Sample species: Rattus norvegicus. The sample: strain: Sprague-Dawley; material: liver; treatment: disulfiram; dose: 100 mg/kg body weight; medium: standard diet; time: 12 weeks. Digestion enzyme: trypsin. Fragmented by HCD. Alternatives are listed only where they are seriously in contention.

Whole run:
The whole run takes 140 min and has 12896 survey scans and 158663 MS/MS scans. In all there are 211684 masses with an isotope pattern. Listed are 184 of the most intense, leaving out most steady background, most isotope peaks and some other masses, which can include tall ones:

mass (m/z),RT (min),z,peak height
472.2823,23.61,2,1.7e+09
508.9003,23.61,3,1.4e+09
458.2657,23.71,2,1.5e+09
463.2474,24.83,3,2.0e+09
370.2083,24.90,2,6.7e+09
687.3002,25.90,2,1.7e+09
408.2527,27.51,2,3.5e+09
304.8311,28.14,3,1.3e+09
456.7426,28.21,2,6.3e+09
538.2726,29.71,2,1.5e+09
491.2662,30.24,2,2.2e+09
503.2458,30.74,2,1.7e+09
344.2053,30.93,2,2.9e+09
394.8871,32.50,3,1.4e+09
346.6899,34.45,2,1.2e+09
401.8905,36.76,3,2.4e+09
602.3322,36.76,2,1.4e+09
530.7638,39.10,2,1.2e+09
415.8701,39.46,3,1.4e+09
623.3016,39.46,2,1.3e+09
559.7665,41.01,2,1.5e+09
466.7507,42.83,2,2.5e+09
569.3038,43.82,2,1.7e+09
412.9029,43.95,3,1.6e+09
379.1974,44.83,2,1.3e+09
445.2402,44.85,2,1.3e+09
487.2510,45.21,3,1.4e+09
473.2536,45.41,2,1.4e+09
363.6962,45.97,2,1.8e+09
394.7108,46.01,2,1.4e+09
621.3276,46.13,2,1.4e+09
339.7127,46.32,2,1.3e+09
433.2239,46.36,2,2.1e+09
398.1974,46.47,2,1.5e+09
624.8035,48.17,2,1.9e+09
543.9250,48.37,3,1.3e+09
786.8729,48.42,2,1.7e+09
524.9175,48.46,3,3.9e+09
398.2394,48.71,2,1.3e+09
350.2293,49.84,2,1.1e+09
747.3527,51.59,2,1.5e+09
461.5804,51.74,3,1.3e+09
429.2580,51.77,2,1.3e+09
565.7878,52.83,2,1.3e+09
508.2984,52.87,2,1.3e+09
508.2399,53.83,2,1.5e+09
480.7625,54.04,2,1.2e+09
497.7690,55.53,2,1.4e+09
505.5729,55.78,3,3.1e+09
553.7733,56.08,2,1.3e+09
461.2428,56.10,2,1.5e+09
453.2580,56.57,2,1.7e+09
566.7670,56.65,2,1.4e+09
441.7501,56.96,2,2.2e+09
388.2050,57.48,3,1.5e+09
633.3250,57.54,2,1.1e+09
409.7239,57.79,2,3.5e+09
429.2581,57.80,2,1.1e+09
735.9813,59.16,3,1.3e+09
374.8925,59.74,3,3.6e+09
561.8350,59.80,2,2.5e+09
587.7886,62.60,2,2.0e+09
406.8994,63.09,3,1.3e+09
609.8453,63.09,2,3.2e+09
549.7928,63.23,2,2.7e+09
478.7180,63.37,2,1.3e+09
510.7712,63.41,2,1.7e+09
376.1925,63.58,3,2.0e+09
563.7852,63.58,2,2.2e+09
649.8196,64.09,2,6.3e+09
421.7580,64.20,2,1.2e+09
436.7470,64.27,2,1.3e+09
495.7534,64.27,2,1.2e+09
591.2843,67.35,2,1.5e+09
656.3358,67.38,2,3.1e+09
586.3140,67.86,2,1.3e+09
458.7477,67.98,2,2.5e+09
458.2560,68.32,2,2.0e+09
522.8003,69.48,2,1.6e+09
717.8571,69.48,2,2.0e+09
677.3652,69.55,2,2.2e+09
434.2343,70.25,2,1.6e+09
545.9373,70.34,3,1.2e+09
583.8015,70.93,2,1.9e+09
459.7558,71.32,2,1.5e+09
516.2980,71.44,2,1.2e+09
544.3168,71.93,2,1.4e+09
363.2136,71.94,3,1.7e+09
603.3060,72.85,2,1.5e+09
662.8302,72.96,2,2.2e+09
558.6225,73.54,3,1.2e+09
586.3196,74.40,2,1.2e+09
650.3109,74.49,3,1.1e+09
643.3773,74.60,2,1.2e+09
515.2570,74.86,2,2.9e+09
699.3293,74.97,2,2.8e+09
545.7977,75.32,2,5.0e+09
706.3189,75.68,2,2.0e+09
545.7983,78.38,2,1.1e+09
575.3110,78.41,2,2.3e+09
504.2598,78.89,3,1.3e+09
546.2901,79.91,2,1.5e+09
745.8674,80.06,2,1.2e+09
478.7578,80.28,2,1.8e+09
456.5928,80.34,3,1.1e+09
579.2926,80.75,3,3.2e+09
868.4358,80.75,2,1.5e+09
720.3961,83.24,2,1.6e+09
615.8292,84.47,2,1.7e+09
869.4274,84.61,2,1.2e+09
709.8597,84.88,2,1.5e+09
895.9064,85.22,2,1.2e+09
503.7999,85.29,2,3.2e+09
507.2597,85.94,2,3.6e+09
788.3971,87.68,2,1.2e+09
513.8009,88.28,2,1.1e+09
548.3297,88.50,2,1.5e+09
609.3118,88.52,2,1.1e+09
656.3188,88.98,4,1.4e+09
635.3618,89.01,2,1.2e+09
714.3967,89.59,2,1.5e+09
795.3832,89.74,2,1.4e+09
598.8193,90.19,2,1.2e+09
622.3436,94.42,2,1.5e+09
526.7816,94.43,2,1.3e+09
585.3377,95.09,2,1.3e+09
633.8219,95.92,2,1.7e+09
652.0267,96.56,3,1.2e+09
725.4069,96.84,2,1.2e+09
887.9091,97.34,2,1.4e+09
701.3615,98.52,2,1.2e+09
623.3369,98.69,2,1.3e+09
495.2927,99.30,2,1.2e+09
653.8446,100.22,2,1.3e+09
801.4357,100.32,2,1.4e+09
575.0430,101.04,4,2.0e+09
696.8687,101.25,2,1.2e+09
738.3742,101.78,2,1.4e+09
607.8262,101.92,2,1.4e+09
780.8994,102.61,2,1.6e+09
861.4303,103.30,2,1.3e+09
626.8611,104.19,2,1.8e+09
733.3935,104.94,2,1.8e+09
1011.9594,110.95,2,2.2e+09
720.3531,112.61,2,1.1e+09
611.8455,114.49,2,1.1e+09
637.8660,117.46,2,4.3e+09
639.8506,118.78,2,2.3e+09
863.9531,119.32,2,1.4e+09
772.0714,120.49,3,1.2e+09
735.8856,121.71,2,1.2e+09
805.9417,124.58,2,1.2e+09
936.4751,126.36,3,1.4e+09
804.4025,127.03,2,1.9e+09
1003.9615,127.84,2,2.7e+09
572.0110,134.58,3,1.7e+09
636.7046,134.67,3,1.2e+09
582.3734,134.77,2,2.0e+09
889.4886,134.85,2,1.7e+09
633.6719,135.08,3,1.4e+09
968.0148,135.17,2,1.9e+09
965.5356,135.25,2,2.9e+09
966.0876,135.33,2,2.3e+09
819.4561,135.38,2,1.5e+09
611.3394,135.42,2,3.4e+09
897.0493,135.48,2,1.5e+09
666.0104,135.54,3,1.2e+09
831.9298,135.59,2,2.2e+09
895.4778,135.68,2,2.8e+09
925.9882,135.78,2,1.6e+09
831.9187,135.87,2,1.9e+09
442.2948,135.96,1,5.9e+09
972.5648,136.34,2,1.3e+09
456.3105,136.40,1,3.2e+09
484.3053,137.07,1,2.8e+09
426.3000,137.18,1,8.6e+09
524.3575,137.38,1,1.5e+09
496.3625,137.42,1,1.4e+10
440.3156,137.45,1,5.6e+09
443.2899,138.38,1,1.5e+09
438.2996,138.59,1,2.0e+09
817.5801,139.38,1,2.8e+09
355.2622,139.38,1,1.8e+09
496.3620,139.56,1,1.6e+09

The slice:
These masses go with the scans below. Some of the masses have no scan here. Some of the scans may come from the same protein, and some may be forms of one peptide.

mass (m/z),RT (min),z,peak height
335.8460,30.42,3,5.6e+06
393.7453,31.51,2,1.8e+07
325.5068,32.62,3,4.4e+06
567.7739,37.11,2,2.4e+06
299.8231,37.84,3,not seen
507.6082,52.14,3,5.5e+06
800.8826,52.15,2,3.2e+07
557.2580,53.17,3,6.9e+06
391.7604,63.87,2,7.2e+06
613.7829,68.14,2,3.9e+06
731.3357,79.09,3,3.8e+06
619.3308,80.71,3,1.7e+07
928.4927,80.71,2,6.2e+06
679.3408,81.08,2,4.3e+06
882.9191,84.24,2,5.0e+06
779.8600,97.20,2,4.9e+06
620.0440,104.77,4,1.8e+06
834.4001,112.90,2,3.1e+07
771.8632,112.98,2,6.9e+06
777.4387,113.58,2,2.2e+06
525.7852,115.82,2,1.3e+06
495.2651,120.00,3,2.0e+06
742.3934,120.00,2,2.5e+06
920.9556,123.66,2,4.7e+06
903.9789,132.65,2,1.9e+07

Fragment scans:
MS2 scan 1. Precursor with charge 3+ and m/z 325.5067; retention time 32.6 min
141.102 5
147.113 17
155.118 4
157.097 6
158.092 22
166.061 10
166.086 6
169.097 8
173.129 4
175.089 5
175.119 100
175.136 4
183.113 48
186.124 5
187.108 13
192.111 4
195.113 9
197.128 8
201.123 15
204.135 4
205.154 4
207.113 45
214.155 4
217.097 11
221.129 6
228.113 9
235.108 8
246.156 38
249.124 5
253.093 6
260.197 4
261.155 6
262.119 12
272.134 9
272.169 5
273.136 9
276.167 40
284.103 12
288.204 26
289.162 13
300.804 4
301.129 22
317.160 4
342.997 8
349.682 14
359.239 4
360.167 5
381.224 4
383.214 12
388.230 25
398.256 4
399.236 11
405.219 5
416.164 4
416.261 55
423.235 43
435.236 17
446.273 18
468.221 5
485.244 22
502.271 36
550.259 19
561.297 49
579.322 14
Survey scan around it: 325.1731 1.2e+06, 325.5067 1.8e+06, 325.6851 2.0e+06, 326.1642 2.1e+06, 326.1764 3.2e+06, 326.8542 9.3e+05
Assignments: 175.119 = y1 +R, 288.204 = y2 +L, 359.239 = y3 +A, 446.273 = y4 +S, 561.297 = y5 +D, 349.682 = y6^2 +H, 158.092 = y1-NH3
Peptide: IYHDSALR, near certain, 99%
Protein: Arpin (Arpin, A6JC74)

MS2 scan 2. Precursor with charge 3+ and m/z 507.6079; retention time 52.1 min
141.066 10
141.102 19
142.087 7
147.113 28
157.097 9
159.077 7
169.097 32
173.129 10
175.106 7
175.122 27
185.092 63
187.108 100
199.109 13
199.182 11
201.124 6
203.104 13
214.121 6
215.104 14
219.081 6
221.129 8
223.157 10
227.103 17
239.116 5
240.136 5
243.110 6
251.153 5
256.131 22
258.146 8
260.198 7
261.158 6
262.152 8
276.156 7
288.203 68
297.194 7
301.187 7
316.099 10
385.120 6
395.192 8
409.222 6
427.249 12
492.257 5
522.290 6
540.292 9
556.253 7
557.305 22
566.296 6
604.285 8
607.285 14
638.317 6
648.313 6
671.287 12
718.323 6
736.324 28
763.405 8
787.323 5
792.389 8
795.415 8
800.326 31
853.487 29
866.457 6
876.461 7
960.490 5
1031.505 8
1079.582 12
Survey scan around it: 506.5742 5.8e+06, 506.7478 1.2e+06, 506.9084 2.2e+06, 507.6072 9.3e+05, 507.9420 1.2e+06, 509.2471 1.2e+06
Assignments: 175.122 = y1 +R, 288.203 = y2 +L, 557.305 = y5 +PGD, 853.487 = y8 +PAK, 427.249 = y8^2, 1079.582 = y10 +PE, 540.292 = y10^2, 203.104 = b2 +TT, 185.092 = b2-H2O, 256.131 = b3-H2O, 175.106 = a2, 240.136 = APA internal, 297.194 = PAK internal, 395.192 = PAPE internal, 566.296 = PAKPGD internal
Peptide: TTAPAPEPAKPGDLR, very likely, 90%
Protein: Zinc finger CCCH domain-containing protein 18 (Zc3h18, Q6TQE1)

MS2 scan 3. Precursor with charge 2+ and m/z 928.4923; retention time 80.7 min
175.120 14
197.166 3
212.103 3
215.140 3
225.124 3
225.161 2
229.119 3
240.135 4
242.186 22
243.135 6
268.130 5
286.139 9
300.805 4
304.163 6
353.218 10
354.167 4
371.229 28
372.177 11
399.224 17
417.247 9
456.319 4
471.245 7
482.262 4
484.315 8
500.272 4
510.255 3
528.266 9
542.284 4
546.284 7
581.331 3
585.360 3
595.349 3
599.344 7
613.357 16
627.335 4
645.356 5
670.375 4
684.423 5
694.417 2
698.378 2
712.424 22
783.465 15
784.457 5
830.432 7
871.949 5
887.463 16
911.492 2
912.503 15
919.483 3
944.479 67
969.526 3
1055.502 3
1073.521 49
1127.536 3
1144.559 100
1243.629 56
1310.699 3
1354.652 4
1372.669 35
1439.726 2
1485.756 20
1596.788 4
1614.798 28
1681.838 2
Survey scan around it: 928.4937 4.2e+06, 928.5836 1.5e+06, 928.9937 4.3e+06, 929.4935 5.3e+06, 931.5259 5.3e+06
Assignments: 175.120 = y1 +R, 304.163 = y2 +E, 417.247 = y3 +L, 546.284 = y4 +E, 645.356 = y5 +V, 830.432 = y7 +GQ, 887.463 = y8 +G, 944.479 = y9 +G, 1073.521 = y10 +E, 1144.559 = y11 +A, 1243.629 = y12 +V, 1372.669 = y13 +E, 1485.756 = y14 +L, 1614.798 = y15 +E, 871.949 = y16^2 +K, 242.186 = b2 +LK, 371.229 = b3 +E, 484.315 = b4 +L, 613.357 = b5 +E, 712.424 = b6 +V, 783.465 = b7 +A, 912.503 = b8 +E, 969.526 = b9 +G, 542.284 = b11^2 +GG, 1310.699 = b13 +QV, 1439.726 = b14 +E, 1055.502 = y10-H2O, 528.266 = y10-H2O^2, 1127.536 = y11-NH3, 1354.652 = y13-H2O, 1596.788 = y15-H2O, 225.161 = b2-NH3, 353.218 = b3-H2O, 595.349 = b5-H2O, 694.417 = b6-H2O, 456.319 = a4, 585.360 = a5, 919.483 = parent-H2O^2, 215.140 = EL-CO internal, 225.124 = EL-H2O internal, 229.119 = EV internal, 243.135 = EL internal, 354.167 = ELE-H2O internal, 372.177 = ELE internal, 471.245 = ELEV internal, 500.272 = KELE internal
Peptide: LKELEVAEGGGQVELER, near certain, 99%
Protein: Hsp90 co-chaperone Cdc37 (Cdc37, Q63692)

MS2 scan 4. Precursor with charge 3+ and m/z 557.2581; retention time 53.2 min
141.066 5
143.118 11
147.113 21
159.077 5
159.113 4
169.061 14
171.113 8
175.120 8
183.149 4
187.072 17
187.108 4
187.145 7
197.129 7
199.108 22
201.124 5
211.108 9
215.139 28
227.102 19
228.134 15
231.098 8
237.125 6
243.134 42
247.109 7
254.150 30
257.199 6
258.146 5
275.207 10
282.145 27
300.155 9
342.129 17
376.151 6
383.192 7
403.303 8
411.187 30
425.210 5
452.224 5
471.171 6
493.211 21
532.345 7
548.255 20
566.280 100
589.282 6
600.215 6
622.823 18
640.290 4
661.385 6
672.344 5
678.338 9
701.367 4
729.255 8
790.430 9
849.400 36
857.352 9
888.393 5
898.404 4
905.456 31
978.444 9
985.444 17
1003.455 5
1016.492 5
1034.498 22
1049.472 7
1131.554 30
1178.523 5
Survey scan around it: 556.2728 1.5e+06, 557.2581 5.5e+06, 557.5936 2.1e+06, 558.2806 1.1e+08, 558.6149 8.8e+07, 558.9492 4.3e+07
Assignments: 175.120 = y1 +R, 452.224 = y3 +NY, 589.282 = y4 +H, 849.400 = y6 +PY, 425.210 = y6^2, 978.444 = y7 +E, 1049.472 = y8 +A, 1178.523 = y9 +E, 640.290 = y10^2 +T, 228.134 = b2 +VQ, 211.108 = b2-NH3
Peptide: VQYTEAEPYHNYR, very likely, 90%
Protein: Zinc finger CCCH domain-containing protein 18 (Zc3h18, Q6TQE1)

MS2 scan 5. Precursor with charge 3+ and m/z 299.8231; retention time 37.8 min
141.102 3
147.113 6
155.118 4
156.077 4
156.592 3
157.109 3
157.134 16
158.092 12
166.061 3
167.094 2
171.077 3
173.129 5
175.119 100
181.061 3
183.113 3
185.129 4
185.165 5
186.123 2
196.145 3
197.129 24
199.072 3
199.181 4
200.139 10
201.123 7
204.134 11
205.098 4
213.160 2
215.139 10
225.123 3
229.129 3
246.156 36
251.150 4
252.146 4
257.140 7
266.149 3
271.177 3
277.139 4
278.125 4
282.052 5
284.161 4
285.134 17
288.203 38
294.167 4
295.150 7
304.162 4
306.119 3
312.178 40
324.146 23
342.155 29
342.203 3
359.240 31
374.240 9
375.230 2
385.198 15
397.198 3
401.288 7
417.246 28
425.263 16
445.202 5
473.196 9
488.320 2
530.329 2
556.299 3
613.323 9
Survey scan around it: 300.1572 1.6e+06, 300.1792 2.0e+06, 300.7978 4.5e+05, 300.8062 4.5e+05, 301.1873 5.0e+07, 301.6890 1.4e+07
Assignments: 175.119 = y1 +R, 312.178 = y2 +H, 156.592 = y2^2, 425.263 = y3 +L, 556.299 = y4 +M, 613.323 = y5 +G, 285.134 = b2 +HF, 342.155 = b3 +G, 473.196 = b4 +M, 157.109 = y1-H2O, 158.092 = y1-NH3, 294.167 = y2-H2O, 295.150 = y2-NH3, 324.146 = b3-H2O, 257.140 = a2, 445.202 = a4, 205.098 = FG internal, 251.150 = LH internal
Peptide: HFGMLHR, near certain, 99%
Protein: Hsp90 co-chaperone Cdc37 (Cdc37, Q63692)

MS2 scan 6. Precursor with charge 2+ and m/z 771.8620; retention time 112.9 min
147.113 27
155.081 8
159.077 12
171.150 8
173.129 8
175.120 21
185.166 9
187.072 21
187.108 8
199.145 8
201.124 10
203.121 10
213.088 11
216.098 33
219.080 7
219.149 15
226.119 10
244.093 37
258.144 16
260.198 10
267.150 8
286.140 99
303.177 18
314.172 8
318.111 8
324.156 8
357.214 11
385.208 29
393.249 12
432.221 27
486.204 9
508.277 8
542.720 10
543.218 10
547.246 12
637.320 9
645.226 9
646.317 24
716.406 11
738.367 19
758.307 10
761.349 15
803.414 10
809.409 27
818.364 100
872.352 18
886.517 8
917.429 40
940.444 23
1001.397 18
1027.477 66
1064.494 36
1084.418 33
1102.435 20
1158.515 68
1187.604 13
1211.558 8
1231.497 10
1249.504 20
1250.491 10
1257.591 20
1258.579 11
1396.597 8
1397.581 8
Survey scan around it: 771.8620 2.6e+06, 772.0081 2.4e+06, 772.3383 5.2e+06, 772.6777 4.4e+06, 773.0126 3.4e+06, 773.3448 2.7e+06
Assignments: 147.113 = y1 +K, 393.249 = y3 +FV, 508.277 = y4 +D, 637.320 = y5 +E, 738.367 = y6 +T, 809.409 = y7 +A, 940.444 = y8 +M, 1027.477 = y9 +S, 1158.515 = y10 +M, 1257.591 = y11 +V, 187.072 = b2 +AD, 286.140 = b3 +V, 385.208 = b4 +V, 159.077 = a2, 258.144 = a3, 357.214 = a4, 314.172 = DVV internal
Peptide: ADVVMSMATEDFVK, near certain, 99%
Protein: Hydroxysteroid dehydrogenase-like protein 2 (Hsdl2, Q4V8F9)

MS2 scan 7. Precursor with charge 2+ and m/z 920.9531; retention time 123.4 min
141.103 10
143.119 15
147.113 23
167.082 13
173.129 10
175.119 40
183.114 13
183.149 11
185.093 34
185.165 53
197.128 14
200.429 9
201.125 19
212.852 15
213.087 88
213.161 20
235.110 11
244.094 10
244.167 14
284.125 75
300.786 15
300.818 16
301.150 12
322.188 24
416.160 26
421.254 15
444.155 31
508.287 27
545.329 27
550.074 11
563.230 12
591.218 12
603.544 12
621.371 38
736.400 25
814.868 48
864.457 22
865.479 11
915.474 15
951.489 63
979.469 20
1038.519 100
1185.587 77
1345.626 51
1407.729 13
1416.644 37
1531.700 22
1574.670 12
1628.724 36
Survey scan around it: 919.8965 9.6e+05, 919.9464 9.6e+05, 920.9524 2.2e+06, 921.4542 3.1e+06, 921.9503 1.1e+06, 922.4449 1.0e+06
Assignments: 175.119 = y1 +R, 322.188 = y2 +F, 421.254 = y3 +V, 508.287 = y4 +S, 621.371 = y5 +L, 736.400 = y6 +D, 864.457 = y7 +Q, 951.489 = y8 +S, 1038.519 = y9 +S, 1185.587 = y10 +F, 1345.626 = y11 +C[+57.0215], 1416.644 = y12 +A, 1531.700 = y13 +D, 1628.724 = y14 +P, 814.868 = y14^2, 213.161 = b2 +LV, 185.165 = a2, 173.129 = LS-CO internal, 183.114 = LS-H2O internal, 185.093 = PD-CO internal, 197.128 = VP internal, 201.125 = LS internal, 213.087 = PD internal, 235.110 = FS internal, 244.094 = QD internal, 284.125 = PDA internal, 444.155 = PDAC[+57.0215] internal
Peptide: LVPDAC[+57.0215]FSSQDLSVFR, near certain, 99%
Protein: Phosphoinositide-3-kinase adaptor protein 1 (Pik3ap1, F1M784)

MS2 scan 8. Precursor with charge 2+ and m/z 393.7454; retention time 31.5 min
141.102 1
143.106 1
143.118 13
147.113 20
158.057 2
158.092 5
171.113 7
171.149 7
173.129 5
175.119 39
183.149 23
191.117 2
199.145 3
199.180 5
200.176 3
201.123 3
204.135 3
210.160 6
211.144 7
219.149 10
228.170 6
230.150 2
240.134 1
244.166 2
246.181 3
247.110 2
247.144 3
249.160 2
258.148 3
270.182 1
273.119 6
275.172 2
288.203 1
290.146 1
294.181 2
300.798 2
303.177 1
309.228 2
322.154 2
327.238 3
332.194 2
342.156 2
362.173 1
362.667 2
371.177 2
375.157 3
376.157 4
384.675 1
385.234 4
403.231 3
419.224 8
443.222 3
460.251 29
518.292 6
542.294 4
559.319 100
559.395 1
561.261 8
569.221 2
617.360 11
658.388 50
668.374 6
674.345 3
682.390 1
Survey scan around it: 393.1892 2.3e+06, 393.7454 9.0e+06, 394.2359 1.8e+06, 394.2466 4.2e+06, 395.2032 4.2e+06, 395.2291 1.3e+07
Assignments: 175.119 = y1 +R, 290.146 = y2 +D, 403.231 = y3 +L, 460.251 = y4 +G, 559.319 = y5 +V, 658.388 = y6 +V, 228.170 = b2 +KV, 327.238 = b3 +V, 158.092 = y1-NH3, 273.119 = y2-NH3, 443.222 = y4-NH3, 542.294 = y5-NH3, 210.160 = b2-H2O, 211.144 = b2-NH3, 309.228 = b3-H2O, 200.176 = a2, 385.234 = parent-NH3^2, 171.149 = VV-CO internal, 199.145 = VV internal
Peptide: KVVGLDR, near certain, 99%
Protein: Mitochondrial ornithine transporter 1 (Slc25a15, A0A0G2K309)
Probable co-eluting peptide: AVVVSGAGK/2 at m/z 394.24, with 147.113 = y1, 171.113 = b2, 204.135 = y2, 270.182 = b3, 275.172 = y3, 332.194 = y4, 419.224 = y5, 518.292 = y6, 617.360 = y7

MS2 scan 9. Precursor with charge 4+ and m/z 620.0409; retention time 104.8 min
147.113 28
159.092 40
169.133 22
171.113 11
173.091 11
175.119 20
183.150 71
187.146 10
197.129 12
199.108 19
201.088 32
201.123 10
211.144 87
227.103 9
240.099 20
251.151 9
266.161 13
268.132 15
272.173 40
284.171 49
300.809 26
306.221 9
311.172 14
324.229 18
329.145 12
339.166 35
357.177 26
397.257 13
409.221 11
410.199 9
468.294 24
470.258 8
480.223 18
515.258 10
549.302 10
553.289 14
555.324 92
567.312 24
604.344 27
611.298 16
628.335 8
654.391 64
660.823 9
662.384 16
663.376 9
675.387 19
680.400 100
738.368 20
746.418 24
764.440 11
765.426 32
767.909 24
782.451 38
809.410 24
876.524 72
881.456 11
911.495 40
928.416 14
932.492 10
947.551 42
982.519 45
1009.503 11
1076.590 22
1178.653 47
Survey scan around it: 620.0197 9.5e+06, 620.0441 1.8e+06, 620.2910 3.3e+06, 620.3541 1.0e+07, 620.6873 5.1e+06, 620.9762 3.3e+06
Assignments: 147.113 = y1 +K, 197.129 = y3^2 +FV, 738.368 = y6 +TED, 809.410 = y7 +A, 480.223 = b5, 266.161 = a3
Peptide: VGHGEPSDRADVVMSMATEDFVK, toss-up, 45%
Protein: Hydroxysteroid dehydrogenase-like protein 2 (Hsdl2, Q4V8F9), if the peptide is right
Probable co-eluting peptide: IPLPTSAPVAEQVSALHK/3 at m/z 620.02, with 211.144 = b2, 284.171 = y2, 324.229 = b3, 397.257 = y3, 468.294 = y4, 555.324 = y5, 680.400 = b7, 782.451 = y7, 876.524 = b9, 911.495 = y8, 1178.653 = y11

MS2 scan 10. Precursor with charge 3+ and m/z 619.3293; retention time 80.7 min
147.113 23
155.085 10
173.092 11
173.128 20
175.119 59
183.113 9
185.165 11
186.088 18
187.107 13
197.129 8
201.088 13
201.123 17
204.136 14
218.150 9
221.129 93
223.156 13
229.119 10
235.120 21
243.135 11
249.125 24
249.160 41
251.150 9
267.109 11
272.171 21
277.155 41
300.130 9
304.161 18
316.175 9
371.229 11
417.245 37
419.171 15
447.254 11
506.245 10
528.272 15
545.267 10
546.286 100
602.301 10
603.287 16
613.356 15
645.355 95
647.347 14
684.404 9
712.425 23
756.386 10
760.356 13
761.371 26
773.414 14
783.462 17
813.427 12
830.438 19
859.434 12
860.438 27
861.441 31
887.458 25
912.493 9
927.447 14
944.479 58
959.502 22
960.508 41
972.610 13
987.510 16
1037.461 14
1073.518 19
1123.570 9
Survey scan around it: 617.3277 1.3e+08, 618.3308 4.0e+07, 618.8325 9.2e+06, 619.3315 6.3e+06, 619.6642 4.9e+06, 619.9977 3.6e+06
Same neutral mass as scan 3, in a different charge state and at about the same time. Recurring here: that scan's y2, y3, y4, y5, y7, y8, y9 and y10.
Assignments: 175.119 = y1 +R, 304.161 = y2 +E, 417.245 = y3 +L, 546.286 = y4 +E, 645.355 = y5 +V, 773.414 = y6 +Q, 830.438 = y7 +G, 887.458 = y8 +G, 944.479 = y9 +G, 1073.518 = y10 +E, 371.229 = b3 +LKE, 613.356 = b5 +LE, 712.425 = b6 +V, 783.462 = b7 +A, 528.272 = y4-H2O, 756.386 = y6-NH3, 927.447 = y9-NH3, 173.092 = AE-CO internal, 186.088 = GQ internal, 201.088 = AE internal, 201.123 = EV-CO internal, 229.119 = EV internal, 243.135 = EL internal, 300.130 = GGGQ internal
Peptide: LKELEVAEGGGQVELER, near certain, 99%
Protein: Hsp90 co-chaperone Cdc37 (Cdc37, Q63692)

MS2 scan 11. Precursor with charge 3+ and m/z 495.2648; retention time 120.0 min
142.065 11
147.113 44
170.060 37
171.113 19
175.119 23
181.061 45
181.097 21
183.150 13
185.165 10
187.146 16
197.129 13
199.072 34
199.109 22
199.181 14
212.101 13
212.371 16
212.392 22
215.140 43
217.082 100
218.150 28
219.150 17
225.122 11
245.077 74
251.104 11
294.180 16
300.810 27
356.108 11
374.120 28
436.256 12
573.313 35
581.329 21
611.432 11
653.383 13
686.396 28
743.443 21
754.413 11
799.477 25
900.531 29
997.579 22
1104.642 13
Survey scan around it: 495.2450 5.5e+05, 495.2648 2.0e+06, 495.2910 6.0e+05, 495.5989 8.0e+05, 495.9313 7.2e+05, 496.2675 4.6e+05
Assignments: 147.113 = y1 +K, 218.150 = y2 +A, 436.256 = y4 +FA, 573.313 = y5 +H, 686.396 = y6 +L, 799.477 = y7 +L, 900.531 = y8 +T, 997.579 = y9 +P, 245.077 = b2 +DE, 374.120 = b3 +E, 356.108 = b3-H2O, 217.082 = a2, 171.113 = PT-CO internal, 181.097 = PT-H2O internal, 197.129 = TL-H2O internal, 199.109 = PT internal, 215.140 = TL internal
Peptide: DEELPTLLHFAAK, near certain, 99%
Protein: Phosphoinositide-3-kinase adaptor protein 1 (Pik3ap1, F1M784)

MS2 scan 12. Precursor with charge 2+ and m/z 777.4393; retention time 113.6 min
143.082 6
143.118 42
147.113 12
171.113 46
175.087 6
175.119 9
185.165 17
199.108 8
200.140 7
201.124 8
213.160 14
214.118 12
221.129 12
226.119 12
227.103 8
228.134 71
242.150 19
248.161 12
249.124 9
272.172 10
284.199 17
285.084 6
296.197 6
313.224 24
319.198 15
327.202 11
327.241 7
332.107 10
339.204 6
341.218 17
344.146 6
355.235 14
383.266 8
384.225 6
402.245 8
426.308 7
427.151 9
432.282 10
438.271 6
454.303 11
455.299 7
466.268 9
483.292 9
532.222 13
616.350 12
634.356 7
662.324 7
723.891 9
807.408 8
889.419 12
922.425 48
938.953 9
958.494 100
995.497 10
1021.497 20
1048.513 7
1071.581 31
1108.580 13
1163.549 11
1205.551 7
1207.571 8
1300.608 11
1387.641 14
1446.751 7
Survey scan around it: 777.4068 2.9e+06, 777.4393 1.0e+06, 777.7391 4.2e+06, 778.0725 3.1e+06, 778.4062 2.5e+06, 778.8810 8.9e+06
Assignments: 147.113 = y1 +K, 958.494 = y8, 171.113 = b2 +LG, 284.199 = b3 +I, 383.266 = b4 +V, 143.118 = a2, 327.202 = IVN internal, 344.146 = VDE internal, 384.225 = GIVN internal
Peptide: LGIVNVDEAVLHFK, very likely, 90%
Protein: Phosphoinositide-3-kinase adaptor protein 1 (Pik3ap1, F1M784)

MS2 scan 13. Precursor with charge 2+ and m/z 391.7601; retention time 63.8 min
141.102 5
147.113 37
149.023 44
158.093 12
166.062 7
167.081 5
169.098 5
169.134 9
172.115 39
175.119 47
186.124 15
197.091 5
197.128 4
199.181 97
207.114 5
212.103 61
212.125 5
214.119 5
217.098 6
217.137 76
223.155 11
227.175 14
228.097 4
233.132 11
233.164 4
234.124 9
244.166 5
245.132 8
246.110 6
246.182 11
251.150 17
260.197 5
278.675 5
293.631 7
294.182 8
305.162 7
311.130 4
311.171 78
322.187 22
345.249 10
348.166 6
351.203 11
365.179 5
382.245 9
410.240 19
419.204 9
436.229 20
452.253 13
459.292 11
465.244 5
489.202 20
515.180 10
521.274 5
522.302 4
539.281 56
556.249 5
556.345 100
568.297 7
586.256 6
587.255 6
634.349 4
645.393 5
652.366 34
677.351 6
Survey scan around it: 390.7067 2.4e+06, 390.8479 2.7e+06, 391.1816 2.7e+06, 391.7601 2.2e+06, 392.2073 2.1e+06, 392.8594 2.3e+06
Assignments: 147.113 = y1 +K, 260.197 = y2 +L, 459.292 = y4 +QA, 556.345 = y5 +P, 278.675 = y5^2, 227.175 = b2 +LI, 199.181 = a2, 410.240 = IPQA internal
Peptide: LIPQALK, likely, 80%
Protein: Metalloendopeptidase OMA1, mitochondrial (Oma1, D3ZS74), if the peptide is right

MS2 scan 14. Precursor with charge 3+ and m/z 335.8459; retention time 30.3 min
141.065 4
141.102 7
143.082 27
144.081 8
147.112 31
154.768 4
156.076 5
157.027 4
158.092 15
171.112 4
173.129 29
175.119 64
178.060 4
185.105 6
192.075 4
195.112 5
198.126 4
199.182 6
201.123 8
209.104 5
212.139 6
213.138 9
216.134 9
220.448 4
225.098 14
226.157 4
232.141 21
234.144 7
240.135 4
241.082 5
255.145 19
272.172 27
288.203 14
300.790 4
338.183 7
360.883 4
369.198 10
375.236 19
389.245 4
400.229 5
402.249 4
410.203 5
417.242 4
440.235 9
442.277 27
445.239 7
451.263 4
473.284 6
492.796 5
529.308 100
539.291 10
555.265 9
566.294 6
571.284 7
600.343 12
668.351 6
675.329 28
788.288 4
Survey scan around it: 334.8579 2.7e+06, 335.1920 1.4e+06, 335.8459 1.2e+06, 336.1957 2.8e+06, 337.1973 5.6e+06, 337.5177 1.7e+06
Assignments: 175.119 = y1 +R, 232.141 = y2 +G, 369.198 = y3 +H, 185.105 = y3^2, 440.235 = y4 +A, 555.265 = y5 +D, 668.351 = y6 +L, 225.098 = b2 +HS, 338.183 = b3 +I, 451.263 = b4 +L, 566.294 = b5 +D, 158.092 = y1-NH3
Peptide: HSILDAHGR, near certain, 99%
Protein: Arpin (Arpin, A6JC74)

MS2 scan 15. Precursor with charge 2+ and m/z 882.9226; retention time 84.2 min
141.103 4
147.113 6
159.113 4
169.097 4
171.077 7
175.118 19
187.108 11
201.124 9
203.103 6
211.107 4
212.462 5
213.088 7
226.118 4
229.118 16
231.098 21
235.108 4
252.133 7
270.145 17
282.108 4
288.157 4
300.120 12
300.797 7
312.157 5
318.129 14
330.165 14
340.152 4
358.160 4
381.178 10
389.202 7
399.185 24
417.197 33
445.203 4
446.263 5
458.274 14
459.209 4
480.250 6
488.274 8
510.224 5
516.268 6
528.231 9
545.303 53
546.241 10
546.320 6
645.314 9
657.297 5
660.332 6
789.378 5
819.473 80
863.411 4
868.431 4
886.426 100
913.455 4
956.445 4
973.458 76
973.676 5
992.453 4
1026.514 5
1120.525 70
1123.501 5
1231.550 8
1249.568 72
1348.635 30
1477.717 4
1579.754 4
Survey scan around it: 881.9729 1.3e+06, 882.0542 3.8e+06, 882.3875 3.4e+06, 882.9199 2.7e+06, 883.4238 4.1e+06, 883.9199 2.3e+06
Assignments: 175.118 = y1 +R, 458.274 = y4 +PSV, 545.303 = y5 +S, 660.332 = y6 +D, 789.378 = y7 +E, 886.426 = y8 +P, 973.458 = y9 +S, 1120.525 = y10 +F, 1249.568 = y11 +E, 1348.635 = y12 +V, 187.108 = b2 +VS, 288.157 = b3 +T, 417.197 = b4 +E, 516.268 = b5 +V, 645.314 = b6 +E, 956.445 = y9-NH3, 1231.550 = y11-H2O, 169.097 = b2-H2O, 270.145 = b3-H2O, 399.185 = b4-H2O, 159.113 = a2, 389.202 = a4, 488.274 = a5, 201.124 = EV-CO internal, 203.103 = TE-CO internal, 211.107 = EV-H2O internal, 213.088 = TE-H2O internal, 229.118 = EV internal, 231.098 = TE internal, 235.108 = FS internal, 282.108 = DSP-H2O internal, 300.120 = DSP internal, 312.157 = TEV-H2O internal, 318.129 = STE internal, 330.165 = TEV internal, 340.152 = EVE-H2O internal, 358.160 = EVE internal, 459.209 = TEVE internal
Peptide: VSTEVEFSPEDSPSVR, near certain, 99%
Protein: Phosphoinositide-3-kinase adaptor protein 1 (Pik3ap1, F1M784)

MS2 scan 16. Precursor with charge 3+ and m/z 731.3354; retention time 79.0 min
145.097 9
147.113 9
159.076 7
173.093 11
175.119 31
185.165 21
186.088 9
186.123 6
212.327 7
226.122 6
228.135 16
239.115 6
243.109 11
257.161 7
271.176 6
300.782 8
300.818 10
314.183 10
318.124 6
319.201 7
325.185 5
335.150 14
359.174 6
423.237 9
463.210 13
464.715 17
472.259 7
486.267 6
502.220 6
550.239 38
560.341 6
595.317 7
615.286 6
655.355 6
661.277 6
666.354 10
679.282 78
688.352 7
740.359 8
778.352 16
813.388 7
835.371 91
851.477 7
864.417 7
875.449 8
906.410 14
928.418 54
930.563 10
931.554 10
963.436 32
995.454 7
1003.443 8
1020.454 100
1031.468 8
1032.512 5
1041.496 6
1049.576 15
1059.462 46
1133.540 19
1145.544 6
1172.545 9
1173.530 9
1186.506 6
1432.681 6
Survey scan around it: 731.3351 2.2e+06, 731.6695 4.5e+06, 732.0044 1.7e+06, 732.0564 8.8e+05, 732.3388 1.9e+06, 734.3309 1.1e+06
Assignments: 175.119 = y1 +R, 335.150 = y2 +C[+57.0215], 463.210 = y3 +Q, 550.239 = y4 +S, 679.282 = y5 +E, 778.352 = y6 +V, 835.371 = y7 +G, 906.410 = y8 +A, 963.436 = y9 +G, 1020.454 = y10 +G, 1133.540 = y11 +L, 173.093 = b2 +TA, 423.237 = b4 +IH, 595.317 = b6 +TA, 666.354 = b7 +A, 813.388 = b8 +M[+15.9949], 928.418 = b9 +D, 464.715 = b9^2, 1059.462 = b10 +M, 1172.545 = b11 +L, 615.286 = b12^2 +G, 318.124 = y2-NH3, 661.277 = y5-H2O, 1003.443 = y10-NH3, 502.220 = y10-NH3^2, 864.417 = b9-CH4SO, 145.097 = a2, 1031.468 = a10, 186.088 = GGA internal, 228.135 = LGG internal, 239.115 = HT internal, 243.109 = GGAG internal, 359.174 = MLGG internal
Peptide: TAIHTAAM[+15.9949]DMLGGAGVESQC[+57.0215]R, near certain, 99%
Protein: Hydroxysteroid dehydrogenase-like protein 2 (Hsdl2, Q4V8F9)

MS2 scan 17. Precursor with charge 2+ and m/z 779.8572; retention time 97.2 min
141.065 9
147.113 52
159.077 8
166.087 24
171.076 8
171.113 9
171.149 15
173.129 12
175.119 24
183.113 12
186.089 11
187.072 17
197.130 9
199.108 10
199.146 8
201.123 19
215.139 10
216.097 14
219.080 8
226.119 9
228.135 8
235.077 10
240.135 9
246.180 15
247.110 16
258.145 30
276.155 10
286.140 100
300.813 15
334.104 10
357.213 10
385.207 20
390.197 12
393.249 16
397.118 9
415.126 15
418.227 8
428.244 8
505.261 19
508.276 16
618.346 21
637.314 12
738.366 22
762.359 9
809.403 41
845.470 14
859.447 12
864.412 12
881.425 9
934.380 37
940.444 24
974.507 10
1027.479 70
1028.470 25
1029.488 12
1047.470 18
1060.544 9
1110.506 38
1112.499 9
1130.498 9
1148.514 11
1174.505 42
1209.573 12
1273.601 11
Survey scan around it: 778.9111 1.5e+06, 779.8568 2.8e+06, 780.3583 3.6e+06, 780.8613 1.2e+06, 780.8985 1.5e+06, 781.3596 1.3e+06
Compared with scan 6, this peptide measures about 15.99 Da heavier. The peaks in common include scan 6's y1, y3, y4, y5, y6, y7, y8 and y9. Shifted by that mass: that scan's y10 to 1174.505.
Assignments: 147.113 = y1 +K, 246.180 = y2 +V, 393.249 = y3 +F, 508.276 = y4 +D, 637.314 = y5 +E, 738.366 = y6 +T, 809.403 = y7 +A, 940.444 = y8 +M, 1027.479 = y9 +S, 1174.505 = y10 +M[+15.9949], 187.072 = b2 +AD, 286.140 = b3 +V, 385.207 = b4 +V, 1110.506 = y10-CH4SO, 1209.573 = y11-CH4SO, 159.077 = a2, 258.145 = a3, 357.213 = a4, 171.149 = VV-CO internal, 199.146 = VV internal, 219.080 = SM internal, 235.077 = M[+15.9949]S internal, 247.110 = VM[+15.9949] internal
Peptide: ADVVM[+15.9949]SMATEDFVK, near certain, 99%
Protein: Hydroxysteroid dehydrogenase-like protein 2 (Hsdl2, Q4V8F9)

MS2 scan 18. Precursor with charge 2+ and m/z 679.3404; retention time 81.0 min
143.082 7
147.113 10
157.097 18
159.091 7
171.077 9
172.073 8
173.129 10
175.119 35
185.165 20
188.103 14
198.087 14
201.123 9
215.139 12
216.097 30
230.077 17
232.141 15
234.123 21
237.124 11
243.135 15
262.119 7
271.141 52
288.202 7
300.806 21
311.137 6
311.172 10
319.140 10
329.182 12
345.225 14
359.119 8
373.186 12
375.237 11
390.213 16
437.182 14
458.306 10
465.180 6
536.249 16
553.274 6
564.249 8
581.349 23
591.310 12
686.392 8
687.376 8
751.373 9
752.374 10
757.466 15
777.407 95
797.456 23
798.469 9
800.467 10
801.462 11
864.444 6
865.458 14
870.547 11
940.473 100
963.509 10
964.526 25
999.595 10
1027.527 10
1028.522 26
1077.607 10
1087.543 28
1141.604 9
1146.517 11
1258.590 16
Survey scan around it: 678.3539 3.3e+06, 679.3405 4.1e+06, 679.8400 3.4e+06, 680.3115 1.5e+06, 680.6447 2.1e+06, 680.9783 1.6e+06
Assignments: 175.119 = y1 +R, 288.202 = y2 +I, 375.237 = y3 +S, 591.310 = y5 +SE, 777.407 = y7 +VS, 940.473 = y8 +Y, 1087.543 = y9 +F, 157.097 = b2 +VG, 271.141 = b3 +N, 564.249 = b5-NH3, 319.140 = GNF internal
Peptide: VGNFYVSSESIR, near certain, 99%
Protein: Phosphoinositide-3-kinase adaptor protein 1 (Pik3ap1, F1M784)

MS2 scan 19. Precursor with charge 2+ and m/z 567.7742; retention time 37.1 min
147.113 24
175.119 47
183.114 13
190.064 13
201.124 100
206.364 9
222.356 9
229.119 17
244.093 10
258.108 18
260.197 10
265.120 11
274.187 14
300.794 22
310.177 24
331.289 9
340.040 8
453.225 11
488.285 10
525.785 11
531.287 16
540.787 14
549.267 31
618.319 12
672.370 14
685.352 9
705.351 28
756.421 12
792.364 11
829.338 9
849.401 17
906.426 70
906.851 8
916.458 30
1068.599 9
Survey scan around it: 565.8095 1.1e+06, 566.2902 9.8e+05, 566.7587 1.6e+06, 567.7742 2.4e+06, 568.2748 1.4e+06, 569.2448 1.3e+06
Assignments: 175.119 = y1 +R, 274.187 = y2 +V, 531.287 = y5 +GAE, 618.319 = y6 +S, 705.351 = y7 +S, 849.401 = y9 +GS, 906.426 = y10 +G, 229.119 = b2 +DL, 201.124 = a2, 258.108 = GAE internal
Peptide: DLGGSSSGAEVR, near certain, 99%
Protein: LIM domain 7 (Lmo7, A0ABK0LP56)

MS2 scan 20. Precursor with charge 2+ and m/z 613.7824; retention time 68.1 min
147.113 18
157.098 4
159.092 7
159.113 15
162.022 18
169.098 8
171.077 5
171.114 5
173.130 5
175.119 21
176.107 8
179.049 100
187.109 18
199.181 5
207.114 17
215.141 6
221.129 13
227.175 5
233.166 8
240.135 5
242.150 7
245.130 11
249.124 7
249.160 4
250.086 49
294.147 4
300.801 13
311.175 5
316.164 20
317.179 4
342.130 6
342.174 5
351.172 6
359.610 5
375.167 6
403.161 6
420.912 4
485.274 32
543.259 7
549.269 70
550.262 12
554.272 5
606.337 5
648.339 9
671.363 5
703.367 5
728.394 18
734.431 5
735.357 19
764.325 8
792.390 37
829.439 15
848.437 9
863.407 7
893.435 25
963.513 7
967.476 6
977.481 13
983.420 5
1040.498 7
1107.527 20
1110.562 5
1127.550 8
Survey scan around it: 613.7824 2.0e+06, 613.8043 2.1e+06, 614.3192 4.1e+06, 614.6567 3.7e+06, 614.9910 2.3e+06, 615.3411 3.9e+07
Assignments: 179.049 = y1 +C[+57.0215], 250.086 = y2 +A, 735.357 = b6, 848.437 = b7 +L, 977.481 = b8 +E
Peptide: KLMM[+15.9949]SQLEAC[+57.0215], toss-up, 45%; or KLM[+15.9949]MSQLEAC[+57.0215], toss-up, 40%
Same sequence; the site is what is uncertain.
Protein: Mitochondrial ornithine transporter 1 (Slc25a15, A0A0G2K309)
Probable co-eluting peptide: VSFTGSVPTGM[+15.9949]K/2 at m/z 613.81, with 147.113 = y1, 187.109 = b2, 294.147 = y2, 351.172 = y3, 549.269 = y5, 648.339 = y6, 792.390 = y8, 893.435 = y9

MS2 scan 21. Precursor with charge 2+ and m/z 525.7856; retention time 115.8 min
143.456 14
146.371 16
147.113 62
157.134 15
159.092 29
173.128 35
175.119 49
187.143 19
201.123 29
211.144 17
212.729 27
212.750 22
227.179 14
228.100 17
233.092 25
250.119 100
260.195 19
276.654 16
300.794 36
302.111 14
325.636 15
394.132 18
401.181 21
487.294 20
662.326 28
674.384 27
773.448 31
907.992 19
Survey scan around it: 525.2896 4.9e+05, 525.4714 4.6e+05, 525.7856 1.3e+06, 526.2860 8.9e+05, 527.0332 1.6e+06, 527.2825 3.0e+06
Assignments: none
Peptide: not identified

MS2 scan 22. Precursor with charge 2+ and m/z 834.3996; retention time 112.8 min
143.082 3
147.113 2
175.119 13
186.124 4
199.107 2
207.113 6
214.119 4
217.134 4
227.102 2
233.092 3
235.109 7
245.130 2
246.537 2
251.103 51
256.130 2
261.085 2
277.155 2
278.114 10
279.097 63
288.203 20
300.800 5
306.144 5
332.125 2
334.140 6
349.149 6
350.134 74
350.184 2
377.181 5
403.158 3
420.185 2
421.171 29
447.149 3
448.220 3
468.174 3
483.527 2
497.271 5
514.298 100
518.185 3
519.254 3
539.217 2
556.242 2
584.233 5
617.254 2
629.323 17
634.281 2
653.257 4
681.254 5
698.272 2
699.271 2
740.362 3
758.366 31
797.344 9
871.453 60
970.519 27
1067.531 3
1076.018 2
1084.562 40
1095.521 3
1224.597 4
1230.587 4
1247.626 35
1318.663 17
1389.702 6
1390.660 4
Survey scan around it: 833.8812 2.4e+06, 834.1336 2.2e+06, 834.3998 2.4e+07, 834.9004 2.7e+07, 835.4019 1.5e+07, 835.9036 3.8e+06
Assignments: 175.119 = y1 +R, 288.203 = y2 +L, 514.298 = y4 +PE, 629.323 = y5 +D, 758.366 = y6 +E, 871.453 = y7 +L, 970.519 = y8 +V, 1084.562 = y9 +N, 1247.626 = y10 +Y, 1318.663 = y11 +A, 1389.702 = y12 +A, 279.097 = b2 +DY, 350.134 = b3 +A, 421.171 = b4 +A, 584.233 = b5 +Y, 698.272 = b6 +N, 797.344 = b7 +V, 497.271 = y4-NH3, 740.362 = y6-H2O, 1067.531 = y9-NH3, 1230.587 = y10-NH3, 261.085 = b2-H2O, 332.125 = b3-H2O, 403.158 = b4-H2O, 681.254 = b6-NH3, 251.103 = a2, 556.242 = a5, 143.082 = AA internal, 186.124 = NV-CO internal, 199.107 = PE-CO internal, 207.113 = YA-CO internal, 214.119 = NV internal, 227.102 = PE internal, 235.109 = YA internal, 278.114 = YN internal, 306.144 = YAA internal, 349.149 = AYN internal, 377.181 = YNV internal, 420.185 = AAYN internal, 448.220 = AYNV internal
Peptide: DYAAYNVLEDPELR, near certain, 99%
Protein: Glutaredoxin-related protein 5, mitochondrial (Glrx5, D4ADD7)

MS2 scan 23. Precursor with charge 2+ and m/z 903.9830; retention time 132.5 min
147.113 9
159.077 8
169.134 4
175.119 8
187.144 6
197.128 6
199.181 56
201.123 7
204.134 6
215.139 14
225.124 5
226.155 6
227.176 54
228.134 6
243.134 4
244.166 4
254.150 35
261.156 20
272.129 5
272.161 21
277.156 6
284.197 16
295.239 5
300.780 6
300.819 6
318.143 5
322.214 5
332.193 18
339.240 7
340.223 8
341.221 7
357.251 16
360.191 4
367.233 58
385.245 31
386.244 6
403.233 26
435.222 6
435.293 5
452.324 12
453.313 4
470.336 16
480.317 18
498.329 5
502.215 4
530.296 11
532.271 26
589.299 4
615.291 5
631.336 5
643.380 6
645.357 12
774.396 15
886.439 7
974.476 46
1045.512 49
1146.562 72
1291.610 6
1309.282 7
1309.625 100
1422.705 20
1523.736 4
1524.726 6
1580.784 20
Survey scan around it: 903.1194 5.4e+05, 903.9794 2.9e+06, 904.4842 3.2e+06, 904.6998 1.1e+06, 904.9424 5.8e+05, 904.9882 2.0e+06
Assignments: 147.113 = y1 +K, 204.134 = y2 +G, 261.156 = y3 +G, 332.193 = y4 +A, 403.233 = y5 +A, 532.271 = y6 +E, 645.357 = y7 +I, 774.396 = y8 +E, 974.476 = y10 +AE, 1045.512 = y11 +A, 1146.562 = y12 +T, 1309.625 = y13 +Y, 1422.705 = y14 +I, 1580.784 = y16 +GT, 227.176 = b2 +LL, 284.197 = b3 +G, 385.245 = b4 +T, 498.329 = b5 +I, 1291.610 = y13-H2O, 367.233 = b4-H2O, 480.317 = b5-H2O, 643.380 = b6-H2O, 199.181 = a2, 357.251 = a4, 470.336 = a5, 159.077 = GT internal, 187.144 = TI-CO internal, 197.128 = TI-H2O internal, 215.139 = TI internal, 225.124 = EI-H2O internal, 243.134 = EI internal, 254.150 = LGT-H2O internal, 272.161 = LGT internal, 277.156 = IY internal, 435.222 = GTIY internal
Peptide: LLGTIYTAAEEIEAAGGK, near certain, 99%
Protein: Hydroxysteroid dehydrogenase-like protein 2 (Hsdl2, Q4V8F9)

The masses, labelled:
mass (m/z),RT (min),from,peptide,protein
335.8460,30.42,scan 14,HSILDAHGR,Arpin
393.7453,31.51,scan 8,KVVGLDR,Slc25a15
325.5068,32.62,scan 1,IYHDSALR,Arpin
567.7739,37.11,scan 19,DLGGSSSGAEVR,Lmo7
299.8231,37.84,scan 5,HFGMLHR,Cdc37
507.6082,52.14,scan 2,TTAPAPEPAKPGDLR,Zc3h18
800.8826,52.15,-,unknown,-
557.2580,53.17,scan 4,VQYTEAEPYHNYR,Zc3h18
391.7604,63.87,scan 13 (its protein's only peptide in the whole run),LIPQALK (uncertain),"Oma1, if the peptide is right (rests on one peptide)"
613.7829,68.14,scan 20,KLMM[+15.9949]SQLEAC[+57.0215] (site uncertain),Slc25a15
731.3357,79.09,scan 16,TAIHTAAM[+15.9949]DMLGGAGVESQC[+57.0215]R,Hsdl2
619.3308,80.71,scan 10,LKELEVAEGGGQVELER,Cdc37
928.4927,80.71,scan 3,LKELEVAEGGGQVELER,Cdc37
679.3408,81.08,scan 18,VGNFYVSSESIR,Pik3ap1
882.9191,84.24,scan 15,VSTEVEFSPEDSPSVR,Pik3ap1
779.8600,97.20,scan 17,ADVVM[+15.9949]SMATEDFVK,Hsdl2
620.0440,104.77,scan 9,VGHGEPSDRADVVMSMATEDFVK (only a guess),"Hsdl2, if the peptide is right"
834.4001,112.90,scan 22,DYAAYNVLEDPELR,Glrx5
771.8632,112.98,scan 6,ADVVMSMATEDFVK,Hsdl2
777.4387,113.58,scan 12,LGIVNVDEAVLHFK,Pik3ap1
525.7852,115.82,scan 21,unknown,-
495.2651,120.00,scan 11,DEELPTLLHFAAK,Pik3ap1
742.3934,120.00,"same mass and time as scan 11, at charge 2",DEELPTLLHFAAK,Pik3ap1
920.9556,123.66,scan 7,LVPDAC[+57.0215]FSSQDLSVFR,Pik3ap1
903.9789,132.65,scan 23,LLGTIYTAAEEIEAAGGK,Hsdl2

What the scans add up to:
- Scans 1 and 14: 2 peptides of Arpin (Arpin, A6JC74). These scans cover residues 4-11 and 47-55 of its 226 residues.
- Scans 2 and 4: 2 peptides of Zinc finger CCCH domain-containing protein 18 (Zc3h18, Q6TQE1). These scans cover residues 385-397 and 647-661 of its 947 residues.
- Scans 3, 5 and 10: 2 peptides of Hsp90 co-chaperone Cdc37 (Cdc37, Q63692). These scans cover residues 68-84 and 162-168 of its 379 residues.
- Scans 6, 16, 17 and 23: 3 peptides of Hydroxysteroid dehydrogenase-like protein 2 (Hsdl2, Q4V8F9). These scans cover residues 50-67, 199-219 and 471-484 of its 524 residues. Scan 9 may belong here too.
- Scans 7, 11, 12, 15 and 18: 5 peptides of Phosphoinositide-3-kinase adaptor protein 1 (Pik3ap1, F1M784). These scans cover residues 47-62, 207-222, 334-346, 566-577 and 617-630 of its 812 residues.
- Scans 8 and 20: 2 peptides of Mitochondrial ornithine transporter 1 (Slc25a15, A0A0G2K309). These scans cover residues 94-100 and 292-301 of its 301 residues.